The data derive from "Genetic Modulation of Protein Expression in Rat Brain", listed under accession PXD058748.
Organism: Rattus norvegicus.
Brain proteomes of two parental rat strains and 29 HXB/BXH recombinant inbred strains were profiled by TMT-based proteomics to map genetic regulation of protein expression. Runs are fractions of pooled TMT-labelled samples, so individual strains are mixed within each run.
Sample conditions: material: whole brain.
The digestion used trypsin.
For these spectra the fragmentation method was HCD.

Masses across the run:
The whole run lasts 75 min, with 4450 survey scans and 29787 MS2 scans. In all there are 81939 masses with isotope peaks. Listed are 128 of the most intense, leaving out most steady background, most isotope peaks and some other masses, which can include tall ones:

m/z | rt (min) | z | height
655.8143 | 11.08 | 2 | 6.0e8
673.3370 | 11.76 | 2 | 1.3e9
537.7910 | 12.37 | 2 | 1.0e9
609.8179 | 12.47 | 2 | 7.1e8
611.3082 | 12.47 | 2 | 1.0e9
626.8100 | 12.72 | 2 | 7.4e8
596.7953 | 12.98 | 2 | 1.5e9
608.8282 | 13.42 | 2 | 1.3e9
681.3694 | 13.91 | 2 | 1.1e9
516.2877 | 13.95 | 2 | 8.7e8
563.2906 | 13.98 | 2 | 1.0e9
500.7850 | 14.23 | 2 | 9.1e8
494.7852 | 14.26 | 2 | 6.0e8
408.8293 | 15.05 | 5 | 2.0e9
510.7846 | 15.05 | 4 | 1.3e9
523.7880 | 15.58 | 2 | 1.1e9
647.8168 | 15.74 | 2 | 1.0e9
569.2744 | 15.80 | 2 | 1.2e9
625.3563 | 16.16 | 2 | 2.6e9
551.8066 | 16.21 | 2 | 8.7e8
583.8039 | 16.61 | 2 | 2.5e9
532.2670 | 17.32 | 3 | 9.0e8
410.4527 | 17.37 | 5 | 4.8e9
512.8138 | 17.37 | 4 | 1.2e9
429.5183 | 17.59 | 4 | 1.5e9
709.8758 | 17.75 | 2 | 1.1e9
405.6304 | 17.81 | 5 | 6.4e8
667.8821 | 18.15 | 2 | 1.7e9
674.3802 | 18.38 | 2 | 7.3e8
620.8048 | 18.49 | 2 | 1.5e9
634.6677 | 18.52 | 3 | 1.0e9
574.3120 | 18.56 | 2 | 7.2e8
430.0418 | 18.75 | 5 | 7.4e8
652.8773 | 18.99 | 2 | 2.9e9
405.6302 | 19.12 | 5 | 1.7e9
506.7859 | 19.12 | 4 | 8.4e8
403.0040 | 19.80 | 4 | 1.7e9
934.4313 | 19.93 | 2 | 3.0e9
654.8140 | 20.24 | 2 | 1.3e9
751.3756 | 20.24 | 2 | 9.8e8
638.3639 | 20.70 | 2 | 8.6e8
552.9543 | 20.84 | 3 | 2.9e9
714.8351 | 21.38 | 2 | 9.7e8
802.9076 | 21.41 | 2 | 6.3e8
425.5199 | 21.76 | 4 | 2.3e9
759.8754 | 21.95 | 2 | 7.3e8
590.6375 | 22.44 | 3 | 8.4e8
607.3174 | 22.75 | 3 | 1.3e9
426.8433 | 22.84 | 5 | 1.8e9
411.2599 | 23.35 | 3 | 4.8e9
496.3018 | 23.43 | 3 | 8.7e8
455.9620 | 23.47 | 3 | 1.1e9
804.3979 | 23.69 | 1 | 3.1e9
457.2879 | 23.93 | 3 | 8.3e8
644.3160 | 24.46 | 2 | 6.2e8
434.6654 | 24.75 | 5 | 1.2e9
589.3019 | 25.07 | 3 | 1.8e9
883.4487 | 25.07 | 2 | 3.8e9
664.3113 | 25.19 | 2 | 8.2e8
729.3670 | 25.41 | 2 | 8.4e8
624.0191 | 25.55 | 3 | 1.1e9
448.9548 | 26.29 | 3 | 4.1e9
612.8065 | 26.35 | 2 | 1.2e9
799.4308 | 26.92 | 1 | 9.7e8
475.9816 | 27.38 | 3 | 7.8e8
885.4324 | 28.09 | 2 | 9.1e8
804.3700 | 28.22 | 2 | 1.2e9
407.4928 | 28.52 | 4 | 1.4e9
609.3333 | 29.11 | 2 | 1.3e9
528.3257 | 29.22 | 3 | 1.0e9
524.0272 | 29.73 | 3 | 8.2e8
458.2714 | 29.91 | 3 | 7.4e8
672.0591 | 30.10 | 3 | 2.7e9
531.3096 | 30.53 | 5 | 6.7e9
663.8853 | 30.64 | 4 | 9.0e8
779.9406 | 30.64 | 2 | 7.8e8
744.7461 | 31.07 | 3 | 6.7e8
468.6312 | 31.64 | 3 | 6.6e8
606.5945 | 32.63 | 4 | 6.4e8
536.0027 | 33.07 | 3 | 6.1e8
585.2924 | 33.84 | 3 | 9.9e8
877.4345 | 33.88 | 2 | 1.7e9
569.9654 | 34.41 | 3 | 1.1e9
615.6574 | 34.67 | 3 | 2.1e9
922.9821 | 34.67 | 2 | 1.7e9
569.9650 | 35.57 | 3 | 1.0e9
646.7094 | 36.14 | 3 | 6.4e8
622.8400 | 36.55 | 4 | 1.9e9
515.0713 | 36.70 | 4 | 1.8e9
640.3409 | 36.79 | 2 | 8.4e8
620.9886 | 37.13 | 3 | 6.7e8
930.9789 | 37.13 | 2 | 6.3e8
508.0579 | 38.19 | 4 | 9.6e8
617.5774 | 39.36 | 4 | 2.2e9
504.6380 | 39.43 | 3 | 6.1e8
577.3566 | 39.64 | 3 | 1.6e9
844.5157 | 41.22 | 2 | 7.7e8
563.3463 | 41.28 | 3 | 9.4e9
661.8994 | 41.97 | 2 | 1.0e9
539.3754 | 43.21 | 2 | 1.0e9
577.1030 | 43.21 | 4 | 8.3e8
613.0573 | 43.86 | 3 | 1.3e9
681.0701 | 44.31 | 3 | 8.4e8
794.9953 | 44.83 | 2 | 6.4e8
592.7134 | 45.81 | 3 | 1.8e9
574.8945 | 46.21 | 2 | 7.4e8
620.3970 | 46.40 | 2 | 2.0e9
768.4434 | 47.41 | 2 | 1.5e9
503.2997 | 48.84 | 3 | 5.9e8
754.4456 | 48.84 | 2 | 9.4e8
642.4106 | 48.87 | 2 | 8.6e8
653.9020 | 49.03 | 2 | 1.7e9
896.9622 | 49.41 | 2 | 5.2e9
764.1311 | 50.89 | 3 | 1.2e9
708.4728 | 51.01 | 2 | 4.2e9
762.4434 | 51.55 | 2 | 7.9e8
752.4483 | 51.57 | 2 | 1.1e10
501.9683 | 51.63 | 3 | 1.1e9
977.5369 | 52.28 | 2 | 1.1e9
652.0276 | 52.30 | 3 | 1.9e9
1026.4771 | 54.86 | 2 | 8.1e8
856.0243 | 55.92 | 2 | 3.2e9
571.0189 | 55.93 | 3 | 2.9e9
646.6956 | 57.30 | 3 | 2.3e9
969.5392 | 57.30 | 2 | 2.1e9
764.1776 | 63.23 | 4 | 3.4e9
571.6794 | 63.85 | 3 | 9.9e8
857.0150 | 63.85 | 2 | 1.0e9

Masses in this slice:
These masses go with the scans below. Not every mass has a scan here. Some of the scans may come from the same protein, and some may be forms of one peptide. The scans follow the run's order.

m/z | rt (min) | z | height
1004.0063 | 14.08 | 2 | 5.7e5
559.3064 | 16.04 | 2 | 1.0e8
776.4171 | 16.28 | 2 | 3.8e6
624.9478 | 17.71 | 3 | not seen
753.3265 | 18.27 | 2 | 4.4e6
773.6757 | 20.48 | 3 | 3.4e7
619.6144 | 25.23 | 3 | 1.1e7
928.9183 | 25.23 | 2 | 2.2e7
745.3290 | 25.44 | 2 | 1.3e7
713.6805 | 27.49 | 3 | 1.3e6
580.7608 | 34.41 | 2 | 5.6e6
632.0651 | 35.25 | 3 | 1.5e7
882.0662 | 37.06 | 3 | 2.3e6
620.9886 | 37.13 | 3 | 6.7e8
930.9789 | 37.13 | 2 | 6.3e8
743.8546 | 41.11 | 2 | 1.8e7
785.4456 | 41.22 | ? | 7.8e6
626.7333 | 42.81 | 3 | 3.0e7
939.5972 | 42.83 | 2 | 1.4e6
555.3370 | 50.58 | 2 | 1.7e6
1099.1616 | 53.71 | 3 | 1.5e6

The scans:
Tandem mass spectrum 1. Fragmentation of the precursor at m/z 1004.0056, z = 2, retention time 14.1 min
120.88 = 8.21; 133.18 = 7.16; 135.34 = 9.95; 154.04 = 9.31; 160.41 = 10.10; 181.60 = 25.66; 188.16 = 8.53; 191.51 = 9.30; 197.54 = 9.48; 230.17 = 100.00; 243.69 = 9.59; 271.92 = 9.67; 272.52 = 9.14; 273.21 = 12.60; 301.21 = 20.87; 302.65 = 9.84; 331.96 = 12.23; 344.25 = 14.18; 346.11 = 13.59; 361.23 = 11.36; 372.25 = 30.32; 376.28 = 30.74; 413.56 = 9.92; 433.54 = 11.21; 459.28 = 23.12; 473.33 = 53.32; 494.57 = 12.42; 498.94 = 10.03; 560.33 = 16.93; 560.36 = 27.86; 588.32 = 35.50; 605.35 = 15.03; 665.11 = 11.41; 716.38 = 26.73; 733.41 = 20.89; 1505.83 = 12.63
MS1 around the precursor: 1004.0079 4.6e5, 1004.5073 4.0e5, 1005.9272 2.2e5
Ions assigned: 230.17 intact tag, 273.21 a1, 301.21 b1, 344.25 a2, 372.25 b2, 376.28 y1, 459.28 b3, 473.33 y2, 560.33 a4, 560.36 y3, 588.32 b4, 716.38 b5
Rank 1: (+229.16)-AASEQQADTSGGDSPK(+229.16)
Confidence: almost certain, 99%

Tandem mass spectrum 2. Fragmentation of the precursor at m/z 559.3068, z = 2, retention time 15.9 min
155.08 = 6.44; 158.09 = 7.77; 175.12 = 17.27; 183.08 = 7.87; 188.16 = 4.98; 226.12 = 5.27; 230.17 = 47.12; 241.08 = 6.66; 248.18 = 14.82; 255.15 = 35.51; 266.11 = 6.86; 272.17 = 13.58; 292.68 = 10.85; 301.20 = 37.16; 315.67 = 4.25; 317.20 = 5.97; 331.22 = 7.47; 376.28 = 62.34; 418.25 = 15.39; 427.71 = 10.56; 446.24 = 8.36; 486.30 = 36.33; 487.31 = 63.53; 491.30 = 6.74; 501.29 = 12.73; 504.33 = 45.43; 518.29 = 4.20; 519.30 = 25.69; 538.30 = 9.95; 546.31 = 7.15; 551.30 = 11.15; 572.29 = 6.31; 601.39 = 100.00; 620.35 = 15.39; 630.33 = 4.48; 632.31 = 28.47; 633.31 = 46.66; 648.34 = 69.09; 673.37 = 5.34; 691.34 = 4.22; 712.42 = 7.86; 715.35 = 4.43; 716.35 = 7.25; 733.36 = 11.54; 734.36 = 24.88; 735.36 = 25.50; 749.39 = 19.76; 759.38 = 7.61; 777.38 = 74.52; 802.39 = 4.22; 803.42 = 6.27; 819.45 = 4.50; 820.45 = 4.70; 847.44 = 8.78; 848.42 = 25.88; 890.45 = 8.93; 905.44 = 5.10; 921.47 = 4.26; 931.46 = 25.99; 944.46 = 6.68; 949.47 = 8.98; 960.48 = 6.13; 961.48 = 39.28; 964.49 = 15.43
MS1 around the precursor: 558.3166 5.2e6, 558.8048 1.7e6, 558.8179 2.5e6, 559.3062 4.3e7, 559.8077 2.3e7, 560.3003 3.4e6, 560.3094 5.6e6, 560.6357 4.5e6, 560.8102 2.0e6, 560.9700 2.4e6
Ions assigned: 158.09 y1-NH3, 175.12 y1, 230.17 intact tag, 255.15 y2-NH3, 272.17 y2, 317.20 b1, 418.25 a2, 446.24 b2, 486.30 y4, 632.31 b4, 715.35 b5-H2O, 733.36 b5
Rank 1: (+229.16)-SEADTLPR
Confidence: almost certain, 99%

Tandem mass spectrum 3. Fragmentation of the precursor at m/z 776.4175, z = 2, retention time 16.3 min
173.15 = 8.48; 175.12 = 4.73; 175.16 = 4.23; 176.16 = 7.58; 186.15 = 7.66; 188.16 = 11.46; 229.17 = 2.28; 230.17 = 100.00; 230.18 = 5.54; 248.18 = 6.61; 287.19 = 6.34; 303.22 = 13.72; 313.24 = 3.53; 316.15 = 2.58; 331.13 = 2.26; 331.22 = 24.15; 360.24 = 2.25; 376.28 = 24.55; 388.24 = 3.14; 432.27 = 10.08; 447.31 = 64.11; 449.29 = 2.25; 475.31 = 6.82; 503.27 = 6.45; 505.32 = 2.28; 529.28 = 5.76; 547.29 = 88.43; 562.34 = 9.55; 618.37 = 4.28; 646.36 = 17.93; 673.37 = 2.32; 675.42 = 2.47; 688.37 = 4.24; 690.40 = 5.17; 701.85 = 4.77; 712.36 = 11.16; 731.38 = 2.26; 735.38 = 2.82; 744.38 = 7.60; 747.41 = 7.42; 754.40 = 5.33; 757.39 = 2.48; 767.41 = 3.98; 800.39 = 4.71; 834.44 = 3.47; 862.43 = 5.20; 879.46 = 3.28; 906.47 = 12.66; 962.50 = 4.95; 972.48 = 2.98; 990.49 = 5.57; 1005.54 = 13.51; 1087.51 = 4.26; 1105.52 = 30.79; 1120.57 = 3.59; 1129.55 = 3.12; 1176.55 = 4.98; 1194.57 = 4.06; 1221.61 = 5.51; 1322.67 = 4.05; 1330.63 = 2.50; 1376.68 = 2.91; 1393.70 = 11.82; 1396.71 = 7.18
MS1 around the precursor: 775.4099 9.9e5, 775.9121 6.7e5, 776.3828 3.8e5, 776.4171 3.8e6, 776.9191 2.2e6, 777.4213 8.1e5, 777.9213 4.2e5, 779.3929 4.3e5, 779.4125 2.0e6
Ions assigned: 230.17 intact tag, 303.22 a1, 316.15 TDV internal, 331.13 SQD internal, 331.22 b1, 376.28 y1, 432.27 b2, 447.31 y2, 529.28 b3-H2O, 547.29 b3, 562.34 y3, 618.37 a4, 646.36 b4, 673.37 y4-NH3, 690.40 y4, 757.39 b5-H2O, 767.41 parent-H2O++, 834.44 a6, 862.43 b6, 906.47 y6, 962.50 a7, 972.48 b7-H2O, 990.49 b7, 1005.54 y7, 1087.51 b8-H2O, 1105.52 b8, 1120.57 y8, 1176.55 b9, 1221.61 y9
Rank 1: (+229.16)-TTDVESQDAK(+229.16)
Confidence: almost certain, 99%

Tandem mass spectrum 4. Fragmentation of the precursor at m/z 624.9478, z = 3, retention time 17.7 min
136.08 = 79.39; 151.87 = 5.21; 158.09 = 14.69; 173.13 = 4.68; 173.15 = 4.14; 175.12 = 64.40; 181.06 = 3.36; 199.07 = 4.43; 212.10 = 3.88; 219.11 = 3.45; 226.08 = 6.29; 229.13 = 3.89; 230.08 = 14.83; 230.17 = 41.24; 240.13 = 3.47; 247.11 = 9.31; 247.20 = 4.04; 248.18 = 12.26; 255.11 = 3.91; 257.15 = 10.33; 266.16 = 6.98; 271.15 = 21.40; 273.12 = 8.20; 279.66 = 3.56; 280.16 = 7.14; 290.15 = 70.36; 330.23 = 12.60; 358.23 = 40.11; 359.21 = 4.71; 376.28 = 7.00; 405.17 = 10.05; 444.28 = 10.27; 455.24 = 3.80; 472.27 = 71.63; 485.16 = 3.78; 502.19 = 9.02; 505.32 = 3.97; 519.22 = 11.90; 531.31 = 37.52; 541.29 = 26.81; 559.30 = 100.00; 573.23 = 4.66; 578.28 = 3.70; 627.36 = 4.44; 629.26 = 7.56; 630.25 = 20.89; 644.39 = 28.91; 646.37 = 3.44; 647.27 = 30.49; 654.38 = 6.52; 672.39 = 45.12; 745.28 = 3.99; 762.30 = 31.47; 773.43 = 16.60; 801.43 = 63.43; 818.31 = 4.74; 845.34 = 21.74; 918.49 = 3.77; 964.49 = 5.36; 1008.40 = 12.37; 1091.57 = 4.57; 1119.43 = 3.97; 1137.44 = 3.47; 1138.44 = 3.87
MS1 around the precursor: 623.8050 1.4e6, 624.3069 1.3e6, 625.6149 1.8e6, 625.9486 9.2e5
Ions assigned: 136.08 imm. Y, 158.09 y1-NH3, 175.12 y1, 230.17 intact tag, 273.12 y2-NH3, 290.15 y2, 330.23 a1, 358.23 b1, 405.17 y3, 444.28 a2, 455.24 b2-NH3, 472.27 b2, 502.19 y4-NH3, 519.22 y4, 531.31 a3, 541.29 b3-H2O, 559.30 b3, 629.26 y5-H2O, 630.25 y5-NH3, 644.39 a4, 647.27 y5, 654.38 b4-H2O, 672.39 b4, 745.28 y6-NH3, 762.30 y6, 773.43 a5, 801.43 b5, 845.34 y7-CH4SO, 964.49 b6, 1008.40 y8-CH4SO, 1137.44 y9-CH4SO, 1138.44 y9-CH4SO isotope
Rank 1: (+229.16)-QNSLEYM(+15.99)DQNDDR
Confidence: almost certain, 99%

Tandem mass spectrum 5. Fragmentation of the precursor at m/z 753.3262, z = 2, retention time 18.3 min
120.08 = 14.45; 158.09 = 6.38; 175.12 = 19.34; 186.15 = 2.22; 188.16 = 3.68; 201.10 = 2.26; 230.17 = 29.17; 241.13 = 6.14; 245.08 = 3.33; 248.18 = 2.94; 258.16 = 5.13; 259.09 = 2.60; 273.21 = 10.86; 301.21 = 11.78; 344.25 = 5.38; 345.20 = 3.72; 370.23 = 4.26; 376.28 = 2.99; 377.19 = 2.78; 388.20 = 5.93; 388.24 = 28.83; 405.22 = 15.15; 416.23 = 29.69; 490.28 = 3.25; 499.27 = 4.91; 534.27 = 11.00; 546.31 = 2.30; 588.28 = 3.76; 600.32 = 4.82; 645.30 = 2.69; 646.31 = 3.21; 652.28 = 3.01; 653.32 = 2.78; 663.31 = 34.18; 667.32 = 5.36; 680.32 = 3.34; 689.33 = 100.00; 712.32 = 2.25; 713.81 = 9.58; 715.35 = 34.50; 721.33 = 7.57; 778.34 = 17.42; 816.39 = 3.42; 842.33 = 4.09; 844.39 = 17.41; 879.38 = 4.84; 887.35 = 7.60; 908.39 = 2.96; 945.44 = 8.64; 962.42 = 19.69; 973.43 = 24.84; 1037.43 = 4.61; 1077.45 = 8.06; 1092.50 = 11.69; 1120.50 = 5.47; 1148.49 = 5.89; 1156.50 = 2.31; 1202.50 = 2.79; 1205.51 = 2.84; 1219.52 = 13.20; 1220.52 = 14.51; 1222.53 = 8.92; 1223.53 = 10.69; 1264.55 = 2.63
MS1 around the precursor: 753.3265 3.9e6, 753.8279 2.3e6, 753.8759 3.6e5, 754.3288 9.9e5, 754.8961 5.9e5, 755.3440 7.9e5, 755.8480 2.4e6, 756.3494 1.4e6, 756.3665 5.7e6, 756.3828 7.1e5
Ions assigned: 120.08 imm. F, 158.09 y1-NH3, 175.12 y1, 230.17 intact tag, 258.16 y2-CH4SO, 273.21 a1, 301.21 b1, 388.24 a2, 405.22 y3-CH4SO, 416.23 b2, 499.27 b3-CH4SO, 534.27 y4-CH4SO, 600.32 b4-CH4SO, 646.31 b4-H2O, 663.31 y5-CH4SO, 715.35 b5-CH4SO, 721.33 parent-CH4SO++, 778.34 y6-CH4SO, 842.33 y6, 844.39 b6-CH4SO, 879.38 y7-CH4SO, 908.39 b6, 973.43 b7-CH4SO, 1037.43 b7, 1120.50 b8-CH4SO
Rank 1: (+229.16)-ADM(+15.99)TDEEFM(+15.99)R
Confidence: almost certain, 99%

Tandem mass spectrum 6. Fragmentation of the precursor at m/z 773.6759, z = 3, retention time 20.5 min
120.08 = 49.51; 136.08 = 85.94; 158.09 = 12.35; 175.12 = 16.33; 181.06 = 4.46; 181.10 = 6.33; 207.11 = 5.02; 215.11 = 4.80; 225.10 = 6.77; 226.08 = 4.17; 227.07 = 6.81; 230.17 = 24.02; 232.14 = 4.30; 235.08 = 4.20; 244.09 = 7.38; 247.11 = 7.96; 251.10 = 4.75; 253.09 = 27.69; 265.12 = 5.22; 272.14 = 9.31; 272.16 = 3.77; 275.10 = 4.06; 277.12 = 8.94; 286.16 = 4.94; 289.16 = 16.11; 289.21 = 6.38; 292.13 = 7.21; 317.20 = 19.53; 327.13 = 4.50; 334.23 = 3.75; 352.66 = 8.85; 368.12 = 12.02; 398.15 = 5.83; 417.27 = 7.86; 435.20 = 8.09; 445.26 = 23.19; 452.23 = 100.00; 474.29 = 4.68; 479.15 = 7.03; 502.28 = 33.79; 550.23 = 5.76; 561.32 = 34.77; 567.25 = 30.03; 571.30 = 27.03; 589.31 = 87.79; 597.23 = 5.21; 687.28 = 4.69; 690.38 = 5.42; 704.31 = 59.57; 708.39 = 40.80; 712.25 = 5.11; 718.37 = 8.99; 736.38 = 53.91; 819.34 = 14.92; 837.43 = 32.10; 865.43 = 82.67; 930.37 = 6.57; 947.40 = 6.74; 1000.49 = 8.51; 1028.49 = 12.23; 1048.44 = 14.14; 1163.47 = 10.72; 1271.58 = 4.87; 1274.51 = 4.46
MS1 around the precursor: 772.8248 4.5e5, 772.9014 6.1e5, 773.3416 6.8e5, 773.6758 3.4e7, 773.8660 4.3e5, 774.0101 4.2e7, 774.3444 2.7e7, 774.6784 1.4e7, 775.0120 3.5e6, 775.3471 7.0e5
Ions assigned: 120.08 imm. F, 136.08 imm. Y, 158.09 y1-NH3, 175.12 y1, 215.11 y2-NH3, 225.10 DH-CO internal, 230.17 intact tag, 232.14 y2, 244.09 QD internal, 253.09 DH internal, 272.14 y3-NH3, 277.12 FE internal, 289.16 y3, 289.21 a1, 292.13 YQ internal, 317.20 b1, 352.66 y6++, 368.12 DHD internal, 417.27 a2, 435.20 y4-NH3, 445.26 b2, 452.23 y4, 474.29 a3, 502.28 b3, 550.23 y5-NH3, 561.32 a4, 567.25 y5, 571.30 b4-H2O, 589.31 b4, 687.28 y6-NH3, 704.31 y6, 708.39 a5, 718.37 b5-H2O, 736.38 b5, 819.34 y7, 837.43 a6, 865.43 b6, 930.37 y8-NH3, 947.40 y8, 1000.49 a7, 1028.49 b7, 1048.44 y9, 1163.47 y10, 1271.58 b9, 1274.51 y11-NH3
Rank 1: (+229.16)-SQGSFEYQDTQDHDYGGR
Confidence: almost certain, 99%

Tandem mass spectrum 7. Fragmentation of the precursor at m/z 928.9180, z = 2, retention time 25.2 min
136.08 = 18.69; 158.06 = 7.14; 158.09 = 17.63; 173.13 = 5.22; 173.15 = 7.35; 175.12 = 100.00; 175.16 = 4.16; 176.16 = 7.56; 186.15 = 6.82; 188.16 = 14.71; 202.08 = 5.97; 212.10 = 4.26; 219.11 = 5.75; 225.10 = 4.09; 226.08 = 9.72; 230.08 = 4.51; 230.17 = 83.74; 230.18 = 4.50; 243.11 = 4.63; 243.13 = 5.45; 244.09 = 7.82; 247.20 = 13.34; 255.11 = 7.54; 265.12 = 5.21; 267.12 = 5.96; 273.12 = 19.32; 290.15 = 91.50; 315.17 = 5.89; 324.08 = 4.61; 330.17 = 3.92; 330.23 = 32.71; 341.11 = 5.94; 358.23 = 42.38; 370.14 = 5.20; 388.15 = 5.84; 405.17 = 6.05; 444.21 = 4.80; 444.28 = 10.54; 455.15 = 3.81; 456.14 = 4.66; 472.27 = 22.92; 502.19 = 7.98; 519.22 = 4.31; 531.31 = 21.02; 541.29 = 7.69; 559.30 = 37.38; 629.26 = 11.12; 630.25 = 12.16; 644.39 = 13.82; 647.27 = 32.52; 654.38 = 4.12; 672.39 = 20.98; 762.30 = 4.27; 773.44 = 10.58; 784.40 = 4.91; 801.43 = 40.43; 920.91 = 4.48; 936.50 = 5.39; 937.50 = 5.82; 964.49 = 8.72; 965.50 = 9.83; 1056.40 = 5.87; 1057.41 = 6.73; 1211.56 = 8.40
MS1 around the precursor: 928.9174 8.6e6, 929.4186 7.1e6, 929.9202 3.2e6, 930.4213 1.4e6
Against scan 4, the neutral mass is about 16.00 Da lighter. The peaks in common include that scan's b5, b6, y1, y2, y3, y4, y5 and y6.
Ions assigned: 136.08 imm. Y, 158.09 y1-NH3, 175.12 y1, 202.08 NS internal, 230.08 ND internal, 230.17 intact tag, 243.11 QN internal, 243.13 LE internal, 244.09 DQ internal, 273.12 y2-NH3, 290.15 y2, 315.17 NSL internal, 330.17 SLE internal, 330.23 a1, 358.23 b1, 388.15 y3-NH3, 405.17 y3, 444.21 NSLE internal, 444.28 a2, 472.27 b2, 502.19 y4-NH3, 519.22 y4, 531.31 a3, 541.29 b3-H2O, 559.30 b3, 629.26 y5-H2O, 630.25 y5-NH3, 644.39 a4, 647.27 y5, 654.38 b4-H2O, 672.39 b4, 762.30 y6, 773.44 a5, 784.40 b5-NH3, 801.43 b5, 936.50 a6, 937.50 a6 isotope, 964.49 b6, 965.50 b6 isotope, 1056.40 y8, 1057.41 y8 isotope
Rank 1: (+229.16)-QNSLEYMDQNDDR
Confidence: almost certain, 99%

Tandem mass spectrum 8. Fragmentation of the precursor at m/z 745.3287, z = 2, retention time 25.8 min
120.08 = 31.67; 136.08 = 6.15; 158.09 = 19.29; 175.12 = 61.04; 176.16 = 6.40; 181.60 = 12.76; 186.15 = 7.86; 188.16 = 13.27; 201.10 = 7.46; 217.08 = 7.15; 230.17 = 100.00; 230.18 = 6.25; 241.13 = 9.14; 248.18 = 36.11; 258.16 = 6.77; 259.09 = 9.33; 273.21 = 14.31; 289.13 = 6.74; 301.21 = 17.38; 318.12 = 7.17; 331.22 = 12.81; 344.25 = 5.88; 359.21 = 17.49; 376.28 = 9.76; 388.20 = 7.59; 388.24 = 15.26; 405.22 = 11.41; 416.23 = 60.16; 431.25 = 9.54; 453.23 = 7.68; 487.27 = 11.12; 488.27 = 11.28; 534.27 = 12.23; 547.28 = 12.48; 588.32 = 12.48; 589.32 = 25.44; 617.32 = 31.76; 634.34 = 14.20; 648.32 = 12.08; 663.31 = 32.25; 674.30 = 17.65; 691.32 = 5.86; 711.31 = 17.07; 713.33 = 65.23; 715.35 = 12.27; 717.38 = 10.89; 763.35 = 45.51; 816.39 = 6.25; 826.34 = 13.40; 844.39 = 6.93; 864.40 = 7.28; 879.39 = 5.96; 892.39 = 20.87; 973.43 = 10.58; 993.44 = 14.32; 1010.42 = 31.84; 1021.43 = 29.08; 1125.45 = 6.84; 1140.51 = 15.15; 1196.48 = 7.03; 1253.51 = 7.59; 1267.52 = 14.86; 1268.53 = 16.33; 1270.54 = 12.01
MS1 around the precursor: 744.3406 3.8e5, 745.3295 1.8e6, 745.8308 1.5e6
Compared with scan 5, this peptide measures about 15.99 Da lighter. Recurring here: scan 5's b1, b2 and y1. Shifted by that mass: scan 5's b6 to 892.39, b7 to 1021.43.
Ions assigned: 120.08 imm. F, 158.09 y1-NH3, 175.12 y1, 230.17 intact tag, 258.16 y2-CH4SO, 273.21 a1, 301.21 b1, 388.24 a2, 405.22 y3-CH4SO, 416.23 b2, 534.27 y4-CH4SO, 547.28 b3, 648.32 b4, 663.31 y5-CH4SO, 713.33 parent-CH4SO++, 763.35 b5, 864.40 a6, 879.39 y7-CH4SO, 892.39 b6, 993.44 a7, 1010.42 y8-CH4SO, 1021.43 b7, 1125.45 y9-CH4SO
Rank 1: (+229.16)-ADMTDEEFM(+15.99)R
Confidence: almost certain, 98%

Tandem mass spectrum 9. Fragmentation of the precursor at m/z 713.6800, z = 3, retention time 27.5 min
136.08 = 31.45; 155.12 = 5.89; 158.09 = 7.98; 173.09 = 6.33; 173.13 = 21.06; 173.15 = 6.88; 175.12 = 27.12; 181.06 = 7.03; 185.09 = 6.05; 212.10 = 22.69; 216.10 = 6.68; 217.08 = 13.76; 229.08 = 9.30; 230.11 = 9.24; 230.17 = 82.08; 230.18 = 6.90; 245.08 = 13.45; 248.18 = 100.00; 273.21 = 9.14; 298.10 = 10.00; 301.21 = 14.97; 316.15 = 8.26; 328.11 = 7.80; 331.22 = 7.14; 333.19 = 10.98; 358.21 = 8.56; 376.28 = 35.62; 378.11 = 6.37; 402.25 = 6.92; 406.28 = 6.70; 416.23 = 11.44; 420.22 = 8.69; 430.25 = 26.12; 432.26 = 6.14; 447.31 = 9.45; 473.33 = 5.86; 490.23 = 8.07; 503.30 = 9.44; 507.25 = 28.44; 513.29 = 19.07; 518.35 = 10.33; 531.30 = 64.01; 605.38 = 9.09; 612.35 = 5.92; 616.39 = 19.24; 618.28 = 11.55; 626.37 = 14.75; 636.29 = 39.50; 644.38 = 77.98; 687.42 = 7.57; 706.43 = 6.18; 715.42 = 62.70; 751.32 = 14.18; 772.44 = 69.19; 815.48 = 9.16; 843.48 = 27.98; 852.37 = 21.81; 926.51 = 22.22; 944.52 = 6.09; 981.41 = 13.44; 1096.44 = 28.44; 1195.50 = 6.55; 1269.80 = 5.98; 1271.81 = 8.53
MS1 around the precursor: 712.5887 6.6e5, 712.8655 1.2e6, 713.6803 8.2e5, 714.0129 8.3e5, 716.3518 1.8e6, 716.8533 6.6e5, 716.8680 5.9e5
Ions assigned: 158.09 y1-NH3, 173.09 AT internal, 175.12 y1, 212.10 GAT-H2O internal, 217.08 TD internal, 230.11 GAT internal, 230.17 intact tag, 245.08 DE internal, 273.21 a1, 301.21 b1, 316.15 TVD internal, 333.19 y3, 402.25 a2, 420.22 y4, 430.25 b2, 490.23 y5-NH3, 503.30 a3, 507.25 y5, 513.29 b3-H2O, 531.30 b3, 616.39 a4, 618.28 y6-H2O, 626.37 b4-H2O, 636.29 y6, 644.38 b4, 687.42 a5, 715.42 b5, 751.32 y7, 772.44 b6, 815.48 a7, 843.48 b7, 852.37 y8, 926.51 b8-H2O, 944.52 b8, 981.41 y9, 1096.44 y10, 1195.50 y11
Rank 1: (+229.16)-AETLAGATVDETDESSGTR
Confidence: almost certain, 99%

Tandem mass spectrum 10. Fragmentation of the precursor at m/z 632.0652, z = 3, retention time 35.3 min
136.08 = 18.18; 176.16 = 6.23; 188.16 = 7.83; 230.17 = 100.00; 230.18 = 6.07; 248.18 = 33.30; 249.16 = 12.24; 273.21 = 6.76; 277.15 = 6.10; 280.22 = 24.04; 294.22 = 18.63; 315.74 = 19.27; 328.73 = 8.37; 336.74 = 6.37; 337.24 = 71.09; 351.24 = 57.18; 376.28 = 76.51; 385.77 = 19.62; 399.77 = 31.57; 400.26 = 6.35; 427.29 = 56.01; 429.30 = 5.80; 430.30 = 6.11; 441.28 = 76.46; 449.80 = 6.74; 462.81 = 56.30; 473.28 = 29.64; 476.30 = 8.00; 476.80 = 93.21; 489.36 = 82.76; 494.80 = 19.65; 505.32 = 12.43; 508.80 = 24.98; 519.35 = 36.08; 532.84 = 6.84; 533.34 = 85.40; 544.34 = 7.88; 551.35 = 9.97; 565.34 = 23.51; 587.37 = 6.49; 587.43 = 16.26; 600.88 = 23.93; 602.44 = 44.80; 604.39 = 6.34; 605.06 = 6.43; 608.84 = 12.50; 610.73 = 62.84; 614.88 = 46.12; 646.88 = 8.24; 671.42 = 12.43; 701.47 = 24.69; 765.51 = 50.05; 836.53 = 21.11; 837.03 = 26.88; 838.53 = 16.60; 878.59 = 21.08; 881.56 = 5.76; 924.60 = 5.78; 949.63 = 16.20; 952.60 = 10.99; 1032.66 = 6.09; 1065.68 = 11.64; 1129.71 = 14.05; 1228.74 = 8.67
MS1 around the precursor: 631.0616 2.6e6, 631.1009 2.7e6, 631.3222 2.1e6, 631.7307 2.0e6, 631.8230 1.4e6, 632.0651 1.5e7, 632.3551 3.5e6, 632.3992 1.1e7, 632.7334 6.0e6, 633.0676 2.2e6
Ions assigned: 136.08 imm. Y, 230.17 intact tag, 294.22 b1++, 351.24 b2++, 376.28 y1, 399.77 b3++, 473.28 b4++, 489.36 y2, 508.80 b5++, 565.34 b6++, 587.43 b1, 602.44 y3, 610.73 parent-CH4SO+++, 646.88 b7++, 701.47 b2, 765.51 y4, 878.59 y5, 881.56 b4-CH4SO, 949.63 y6, 952.60 b5-CH4SO, 1032.66 y7-CH4SO, 1065.68 b6-CH4SO, 1129.71 y8-CH4SO, 1228.74 b7-CH4SO
Rank 1: (+229.16)-K(+229.16)NPM(+15.99)ALYILK(+229.16)
Confidence: almost certain, 99%

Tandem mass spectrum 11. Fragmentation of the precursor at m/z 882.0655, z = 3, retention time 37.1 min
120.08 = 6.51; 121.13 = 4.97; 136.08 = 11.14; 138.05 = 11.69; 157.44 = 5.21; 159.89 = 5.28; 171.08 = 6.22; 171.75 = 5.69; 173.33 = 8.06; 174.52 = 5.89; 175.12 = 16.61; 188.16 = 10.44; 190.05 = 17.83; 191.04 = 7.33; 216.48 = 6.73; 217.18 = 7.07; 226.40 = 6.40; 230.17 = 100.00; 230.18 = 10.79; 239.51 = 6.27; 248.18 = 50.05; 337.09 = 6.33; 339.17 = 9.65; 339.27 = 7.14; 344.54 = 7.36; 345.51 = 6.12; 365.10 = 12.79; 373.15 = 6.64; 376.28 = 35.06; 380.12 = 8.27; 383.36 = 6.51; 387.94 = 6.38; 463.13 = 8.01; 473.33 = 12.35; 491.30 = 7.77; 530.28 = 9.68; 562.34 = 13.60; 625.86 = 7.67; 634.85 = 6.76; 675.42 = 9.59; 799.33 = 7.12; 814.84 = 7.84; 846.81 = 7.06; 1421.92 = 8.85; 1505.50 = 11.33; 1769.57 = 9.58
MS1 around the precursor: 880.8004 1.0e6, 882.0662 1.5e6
Ions assigned: 190.05 b1, 230.17 intact tag, 337.09 b2, 376.28 y1, 491.30 y2, 562.34 y3, 675.42 y4
Rank 1: (+42.01)-M(+15.99)M(+15.99)C(+57.02)GAPSATMPATTETQEIADK(+229.16)
Confidence: more likely than not, 80%
Also possible: (+42.01)-M(+15.99)MC(+57.02)GAPSATM(+15.99)PATTETQEIADK(+229.16), less likely, 10%

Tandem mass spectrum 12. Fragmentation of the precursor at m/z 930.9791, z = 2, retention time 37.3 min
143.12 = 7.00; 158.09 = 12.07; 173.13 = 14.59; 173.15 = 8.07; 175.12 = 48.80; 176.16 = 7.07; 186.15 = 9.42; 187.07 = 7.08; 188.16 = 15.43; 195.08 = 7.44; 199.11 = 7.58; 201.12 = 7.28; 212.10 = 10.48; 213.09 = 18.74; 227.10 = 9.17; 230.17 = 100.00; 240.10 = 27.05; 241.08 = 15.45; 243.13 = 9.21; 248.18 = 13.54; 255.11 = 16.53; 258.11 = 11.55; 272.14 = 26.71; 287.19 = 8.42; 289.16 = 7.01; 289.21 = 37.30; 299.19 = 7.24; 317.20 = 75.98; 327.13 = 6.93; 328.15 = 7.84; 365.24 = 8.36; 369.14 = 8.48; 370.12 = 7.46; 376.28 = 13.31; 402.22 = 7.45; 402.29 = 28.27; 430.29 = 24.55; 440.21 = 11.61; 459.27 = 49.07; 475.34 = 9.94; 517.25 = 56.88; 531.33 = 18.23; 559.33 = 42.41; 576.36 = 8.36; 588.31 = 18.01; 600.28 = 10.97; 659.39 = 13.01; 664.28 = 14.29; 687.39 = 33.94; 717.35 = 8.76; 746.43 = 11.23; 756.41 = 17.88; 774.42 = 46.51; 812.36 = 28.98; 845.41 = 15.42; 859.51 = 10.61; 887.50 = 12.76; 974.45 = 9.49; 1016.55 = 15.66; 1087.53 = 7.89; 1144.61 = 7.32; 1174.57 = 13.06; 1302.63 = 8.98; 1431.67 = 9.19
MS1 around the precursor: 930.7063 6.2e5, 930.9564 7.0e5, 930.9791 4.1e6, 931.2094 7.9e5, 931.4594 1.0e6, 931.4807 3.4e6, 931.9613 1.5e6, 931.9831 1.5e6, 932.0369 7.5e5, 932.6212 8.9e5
Ions assigned: 158.09 y1-NH3, 173.13 SI-CO internal, 175.12 y1, 187.07 EG internal, 201.12 SI internal, 230.17 intact tag, 240.10 EQ-H2O internal, 243.13 IE internal, 258.11 EQ internal, 272.14 y2-NH3, 289.16 y2, 289.21 a1, 317.20 b1, 402.29 a2, 430.29 b2, 459.27 y4, 531.33 a3, 559.33 b3, 588.31 y5, 659.39 a4, 687.39 b4, 717.35 y6, 746.43 a5, 756.41 b5-H2O, 774.42 b5, 845.41 y7, 859.51 a6, 887.50 b6, 974.45 y8, 1016.55 b7, 1087.53 y9, 1144.61 b8, 1174.57 y10, 1302.63 y11, 1431.67 y12
Rank 1: (+229.16)-SIEQSIEQEEGLNR
Confidence: almost certain, 99%

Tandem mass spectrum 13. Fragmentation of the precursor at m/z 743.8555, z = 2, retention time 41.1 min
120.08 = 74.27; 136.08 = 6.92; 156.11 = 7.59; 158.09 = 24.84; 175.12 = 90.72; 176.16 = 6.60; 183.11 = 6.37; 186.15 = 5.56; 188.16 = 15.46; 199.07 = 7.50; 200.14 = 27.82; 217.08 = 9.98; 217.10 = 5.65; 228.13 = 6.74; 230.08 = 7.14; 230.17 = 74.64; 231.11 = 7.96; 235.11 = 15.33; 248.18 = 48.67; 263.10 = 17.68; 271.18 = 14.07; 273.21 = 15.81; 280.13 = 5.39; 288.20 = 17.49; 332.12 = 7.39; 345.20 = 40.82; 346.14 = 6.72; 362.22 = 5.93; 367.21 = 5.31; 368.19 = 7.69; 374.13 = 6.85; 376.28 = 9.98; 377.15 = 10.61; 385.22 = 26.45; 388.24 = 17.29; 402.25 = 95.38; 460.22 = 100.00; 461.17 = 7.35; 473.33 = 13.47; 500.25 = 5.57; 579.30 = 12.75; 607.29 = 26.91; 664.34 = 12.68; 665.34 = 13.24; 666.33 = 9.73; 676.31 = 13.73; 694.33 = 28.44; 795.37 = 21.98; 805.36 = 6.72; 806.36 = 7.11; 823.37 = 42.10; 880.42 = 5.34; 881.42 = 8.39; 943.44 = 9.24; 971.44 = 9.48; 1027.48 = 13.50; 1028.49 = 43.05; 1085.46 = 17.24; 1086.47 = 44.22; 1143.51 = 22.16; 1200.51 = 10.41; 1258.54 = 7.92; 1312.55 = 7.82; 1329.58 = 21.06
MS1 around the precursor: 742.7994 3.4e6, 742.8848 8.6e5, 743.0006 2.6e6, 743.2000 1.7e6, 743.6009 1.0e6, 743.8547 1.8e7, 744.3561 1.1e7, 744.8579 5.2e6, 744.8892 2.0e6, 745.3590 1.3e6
Ions assigned: 120.08 imm. F, 158.09 y1-NH3, 175.12 y1, 199.07 SE-H2O internal, 200.14 NL-CO internal, 217.08 SE internal, 217.10 FS-H2O internal, 228.13 NL internal, 230.08 DN internal, 230.17 intact tag, 235.11 FS internal, 263.10 DF internal, 271.18 y2-NH3, 288.20 y2, 345.20 b1, 377.15 FDN internal, 385.22 y3-NH3, 402.25 y3, 460.22 b2, 500.25 y4-NH3, 579.30 a3, 607.29 b3, 664.34 y5, 666.33 a4, 676.31 b4-H2O, 694.33 b4, 795.37 a5, 805.36 b5-H2O, 823.37 b5, 880.42 y7, 1027.48 y8, 1085.46 b7
Rank 1: (+229.16)-DDFSEFDNLR
Confidence: almost certain, 99%

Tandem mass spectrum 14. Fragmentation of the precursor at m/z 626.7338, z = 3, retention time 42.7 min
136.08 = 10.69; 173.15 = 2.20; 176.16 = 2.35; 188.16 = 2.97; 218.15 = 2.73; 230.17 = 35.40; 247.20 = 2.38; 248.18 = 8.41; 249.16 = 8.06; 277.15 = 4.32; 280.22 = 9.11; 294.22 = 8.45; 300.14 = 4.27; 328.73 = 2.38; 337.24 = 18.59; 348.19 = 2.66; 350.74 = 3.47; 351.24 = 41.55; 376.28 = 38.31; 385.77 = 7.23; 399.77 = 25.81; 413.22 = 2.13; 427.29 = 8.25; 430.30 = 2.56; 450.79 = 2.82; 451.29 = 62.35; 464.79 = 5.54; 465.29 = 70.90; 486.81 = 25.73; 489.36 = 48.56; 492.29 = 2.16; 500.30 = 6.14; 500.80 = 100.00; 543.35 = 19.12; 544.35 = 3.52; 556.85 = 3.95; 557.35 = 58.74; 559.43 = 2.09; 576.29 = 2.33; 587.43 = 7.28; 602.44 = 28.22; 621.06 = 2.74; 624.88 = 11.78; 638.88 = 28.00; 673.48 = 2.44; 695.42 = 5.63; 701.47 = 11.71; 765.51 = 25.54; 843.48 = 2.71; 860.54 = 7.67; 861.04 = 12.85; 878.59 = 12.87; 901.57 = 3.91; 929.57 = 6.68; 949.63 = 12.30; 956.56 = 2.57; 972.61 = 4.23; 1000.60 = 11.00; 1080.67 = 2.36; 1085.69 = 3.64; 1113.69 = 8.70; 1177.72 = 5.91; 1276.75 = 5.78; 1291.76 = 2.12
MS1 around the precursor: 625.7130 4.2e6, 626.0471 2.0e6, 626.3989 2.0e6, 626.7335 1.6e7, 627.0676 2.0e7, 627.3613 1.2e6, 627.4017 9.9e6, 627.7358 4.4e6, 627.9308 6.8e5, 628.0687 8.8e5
Against scan 10, the neutral mass is about 15.99 Da lighter. Recurring here: that scan's b2++, b3++, y1, y2, y3, y4, y5 and y6. Shifted by that mass, divided by the ion's charge: scan 10's b4++ to 465.29, b5++ to 500.80, b6++ to 557.35, b7++ to 638.88.
Ions assigned: 136.08 imm. Y, 230.17 intact tag, 249.16 LY-CO internal, 277.15 LY internal, 294.22 b1++, 300.14 PMA internal, 348.19 ALY internal, 351.24 b2++, 376.28 y1, 399.77 b3++, 413.22 PMAL internal, 465.29 b4++, 489.36 y2, 492.29 b5-NH3++, 500.80 b5++, 557.35 b6++, 559.43 a1, 576.29 PMALY internal, 587.43 b1, 602.44 y3, 621.06 parent-NH3+++, 638.88 b7++, 673.48 a2, 695.42 b8++, 701.47 b2, 765.51 y4, 878.59 y5, 901.57 a4, 929.57 b4, 949.63 y6, 972.61 a5, 1000.60 b5, 1080.67 y7, 1085.69 a6, 1113.69 b6, 1177.72 y8, 1276.75 b7, 1291.76 y9
Rank 1: (+229.16)-K(+229.16)NPMALYILK(+229.16)
Confidence: almost certain, 99%

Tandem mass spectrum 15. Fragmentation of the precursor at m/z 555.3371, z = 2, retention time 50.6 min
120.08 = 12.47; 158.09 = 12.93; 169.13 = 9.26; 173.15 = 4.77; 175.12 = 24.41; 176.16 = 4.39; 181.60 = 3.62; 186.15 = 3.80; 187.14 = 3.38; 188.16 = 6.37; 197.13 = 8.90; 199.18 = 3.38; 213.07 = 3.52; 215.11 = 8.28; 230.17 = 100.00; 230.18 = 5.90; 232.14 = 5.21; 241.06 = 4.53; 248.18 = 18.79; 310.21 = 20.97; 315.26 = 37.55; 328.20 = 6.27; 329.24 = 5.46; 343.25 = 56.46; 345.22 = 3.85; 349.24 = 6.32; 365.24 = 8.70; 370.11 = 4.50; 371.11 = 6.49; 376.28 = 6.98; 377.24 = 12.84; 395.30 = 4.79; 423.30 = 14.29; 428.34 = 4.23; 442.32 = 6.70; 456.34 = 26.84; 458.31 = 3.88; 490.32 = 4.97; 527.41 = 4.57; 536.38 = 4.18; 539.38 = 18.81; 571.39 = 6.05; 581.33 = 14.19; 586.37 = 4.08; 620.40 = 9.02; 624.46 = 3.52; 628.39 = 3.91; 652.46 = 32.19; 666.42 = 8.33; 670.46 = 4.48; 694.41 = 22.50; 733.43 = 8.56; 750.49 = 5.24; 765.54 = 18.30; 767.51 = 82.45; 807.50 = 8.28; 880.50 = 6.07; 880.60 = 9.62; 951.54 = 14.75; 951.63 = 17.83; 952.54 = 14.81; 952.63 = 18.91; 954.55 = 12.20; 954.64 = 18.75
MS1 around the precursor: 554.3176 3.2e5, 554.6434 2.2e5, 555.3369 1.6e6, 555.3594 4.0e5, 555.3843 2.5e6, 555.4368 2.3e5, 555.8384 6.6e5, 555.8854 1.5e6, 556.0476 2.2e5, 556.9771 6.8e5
Ions assigned: 120.08 imm. F, 158.09 y1-NH3, 175.12 y1, 215.11 y2-NH3, 230.17 intact tag, 232.14 y2, 349.24 a1, 377.24 b1, 581.33 b3, 586.37 y6, 666.42 a4, 694.41 b4, 733.43 y7, 807.50 b5
Rank 1: (+229.16)-FFGLLAGR
Confidence: almost certain, 99%
Apparently also in the isolation window: (+229.16)-LPVLLLGR, 2+, precursor 555.38. Ions: 345.22 y3, 458.31 y4, 539.38 b3, 571.39 y5, 652.46 b4, 670.46 y6, 765.54 b5, 767.51 y7

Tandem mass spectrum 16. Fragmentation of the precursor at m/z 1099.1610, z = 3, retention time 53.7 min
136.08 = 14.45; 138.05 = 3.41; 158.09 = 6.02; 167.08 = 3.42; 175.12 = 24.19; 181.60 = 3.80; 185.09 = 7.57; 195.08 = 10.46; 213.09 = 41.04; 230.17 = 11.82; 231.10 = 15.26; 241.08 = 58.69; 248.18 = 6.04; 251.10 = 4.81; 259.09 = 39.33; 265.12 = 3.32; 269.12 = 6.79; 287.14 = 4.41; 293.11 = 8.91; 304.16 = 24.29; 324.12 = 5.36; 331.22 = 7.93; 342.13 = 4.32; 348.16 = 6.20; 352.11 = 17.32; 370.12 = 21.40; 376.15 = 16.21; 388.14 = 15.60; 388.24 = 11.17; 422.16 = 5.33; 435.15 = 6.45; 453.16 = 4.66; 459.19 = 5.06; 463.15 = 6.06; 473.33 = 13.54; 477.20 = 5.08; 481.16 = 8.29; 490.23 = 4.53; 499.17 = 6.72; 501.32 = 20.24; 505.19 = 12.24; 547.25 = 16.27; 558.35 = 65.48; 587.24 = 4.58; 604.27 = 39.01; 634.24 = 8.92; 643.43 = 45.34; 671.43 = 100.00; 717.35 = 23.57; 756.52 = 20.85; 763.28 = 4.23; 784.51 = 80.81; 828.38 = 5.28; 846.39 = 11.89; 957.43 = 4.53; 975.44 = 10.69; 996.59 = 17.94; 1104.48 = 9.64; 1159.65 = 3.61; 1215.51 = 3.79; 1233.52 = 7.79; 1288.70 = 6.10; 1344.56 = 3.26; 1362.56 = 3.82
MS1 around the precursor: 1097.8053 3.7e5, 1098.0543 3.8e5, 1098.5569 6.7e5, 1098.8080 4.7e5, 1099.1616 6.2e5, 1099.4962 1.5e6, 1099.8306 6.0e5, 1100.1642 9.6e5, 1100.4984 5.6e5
Ions assigned: 136.08 imm. Y, 158.09 y1-NH3, 175.12 y1, 185.09 PD-CO internal, 213.09 PD internal, 230.17 intact tag, 231.10 EE-CO internal, 241.08 EE-H2O internal, 259.09 EE internal, 265.12 YE-CO internal, 287.14 y2-NH3, 293.11 YE internal, 304.16 y2, 331.22 b1, 370.12 EEE-H2O internal, 376.15 PDY internal, 388.14 EEE internal, 388.24 b2, 422.16 YEE internal, 473.33 a3, 490.23 y4, 501.32 b3, 505.19 PDYE internal, 547.25 y5, 558.35 b4, 587.24 y6-NH3, 604.27 y6, 634.24 PDYEE internal, 643.43 a5, 671.43 b5, 717.35 y7, 756.52 a6, 763.28 PDYEEE internal, 784.51 b6, 828.38 y8-H2O, 846.39 y8, 957.43 y9-H2O, 975.44 y9, 996.59 b8, 1104.48 y10, 1159.65 b9, 1215.51 y11-H2O, 1233.52 y11, 1288.70 b10, 1344.56 y12-H2O, 1362.56 y12
Rank 1: (+229.16)-TGLGLLPDYEEEEEEEEEEELGGGEER
Confidence: almost certain, 99%

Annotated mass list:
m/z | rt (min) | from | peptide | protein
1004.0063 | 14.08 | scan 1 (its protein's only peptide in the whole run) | (+229.16)-AASEQQADTSGGDSPK(+229.16) | Foxk1 (rests on one peptide)
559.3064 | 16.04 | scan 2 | (+229.16)-SEADTLPR | Hepacam
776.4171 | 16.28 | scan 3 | (+229.16)-TTDVESQDAK(+229.16) | Znf830
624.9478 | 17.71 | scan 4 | (+229.16)-QNSLEYM(+15.99)DQNDDR | Hepacam
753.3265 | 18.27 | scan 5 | (+229.16)-ADM(+15.99)TDEEFM(+15.99)R | Bsn
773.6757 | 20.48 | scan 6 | (+229.16)-SQGSFEYQDTQDHDYGGR | a variant or close relative of Bsn
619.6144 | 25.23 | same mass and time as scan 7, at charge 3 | (+229.16)-QNSLEYMDQNDDR | Hepacam
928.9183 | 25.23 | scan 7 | (+229.16)-QNSLEYMDQNDDR | Hepacam
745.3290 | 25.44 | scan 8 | (+229.16)-ADMTDEEFM(+15.99)R | Bsn
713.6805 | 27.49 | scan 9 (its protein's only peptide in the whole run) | (+229.16)-AETLAGATVDETDESSGTR | Fhod1 (rests on one peptide)
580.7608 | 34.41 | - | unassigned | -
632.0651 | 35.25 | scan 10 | (+229.16)-K(+229.16)NPM(+15.99)ALYILK(+229.16) | Hepacam
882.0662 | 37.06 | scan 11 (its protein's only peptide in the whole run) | (+42.01)-M(+15.99)M(+15.99)C(+57.02)GAPSATMPATTETQEIADK(+229.16) (site uncertain) | Cstb (rests on one peptide)
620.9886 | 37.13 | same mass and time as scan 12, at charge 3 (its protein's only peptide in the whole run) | (+229.16)-SIEQSIEQEEGLNR | Stx1a (rests on one peptide)
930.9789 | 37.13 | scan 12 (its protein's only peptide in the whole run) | (+229.16)-SIEQSIEQEEGLNR | Stx1a (rests on one peptide)
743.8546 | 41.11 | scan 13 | (+229.16)-DDFSEFDNLR | Epn2
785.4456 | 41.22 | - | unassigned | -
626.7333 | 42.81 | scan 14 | (+229.16)-K(+229.16)NPMALYILK(+229.16) | Hepacam
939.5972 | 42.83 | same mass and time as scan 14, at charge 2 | (+229.16)-K(+229.16)NPMALYILK(+229.16) | Hepacam
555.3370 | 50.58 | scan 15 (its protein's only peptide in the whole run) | (+229.16)-FFGLLAGR | Pre-mRNA-splicing factor CWC22 homolog (A0ABK0LKE9) (rests on one peptide)
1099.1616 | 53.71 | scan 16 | (+229.16)-TGLGLLPDYEEEEEEEEEEELGGGEER | Znf830

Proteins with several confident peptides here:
- Scans 2, 4, 7, 10 and 14: 3 peptides of Hepatic and glial cell adhesion molecule (Hepacam, A0A8I6B3X3). These scans cover residues 278-290, 293-300 and 307-316 of its 418 residues.
- Scans 3 and 16: 2 peptides of Zinc finger protein 830 (Znf830, Q3MHS2). These scans cover residues 105-114 and 149-175 of its 370 residues.
- Scans 5, 6 and 8: 2 peptides of Protein bassoon (Bsn, O88778) or of its close relatives.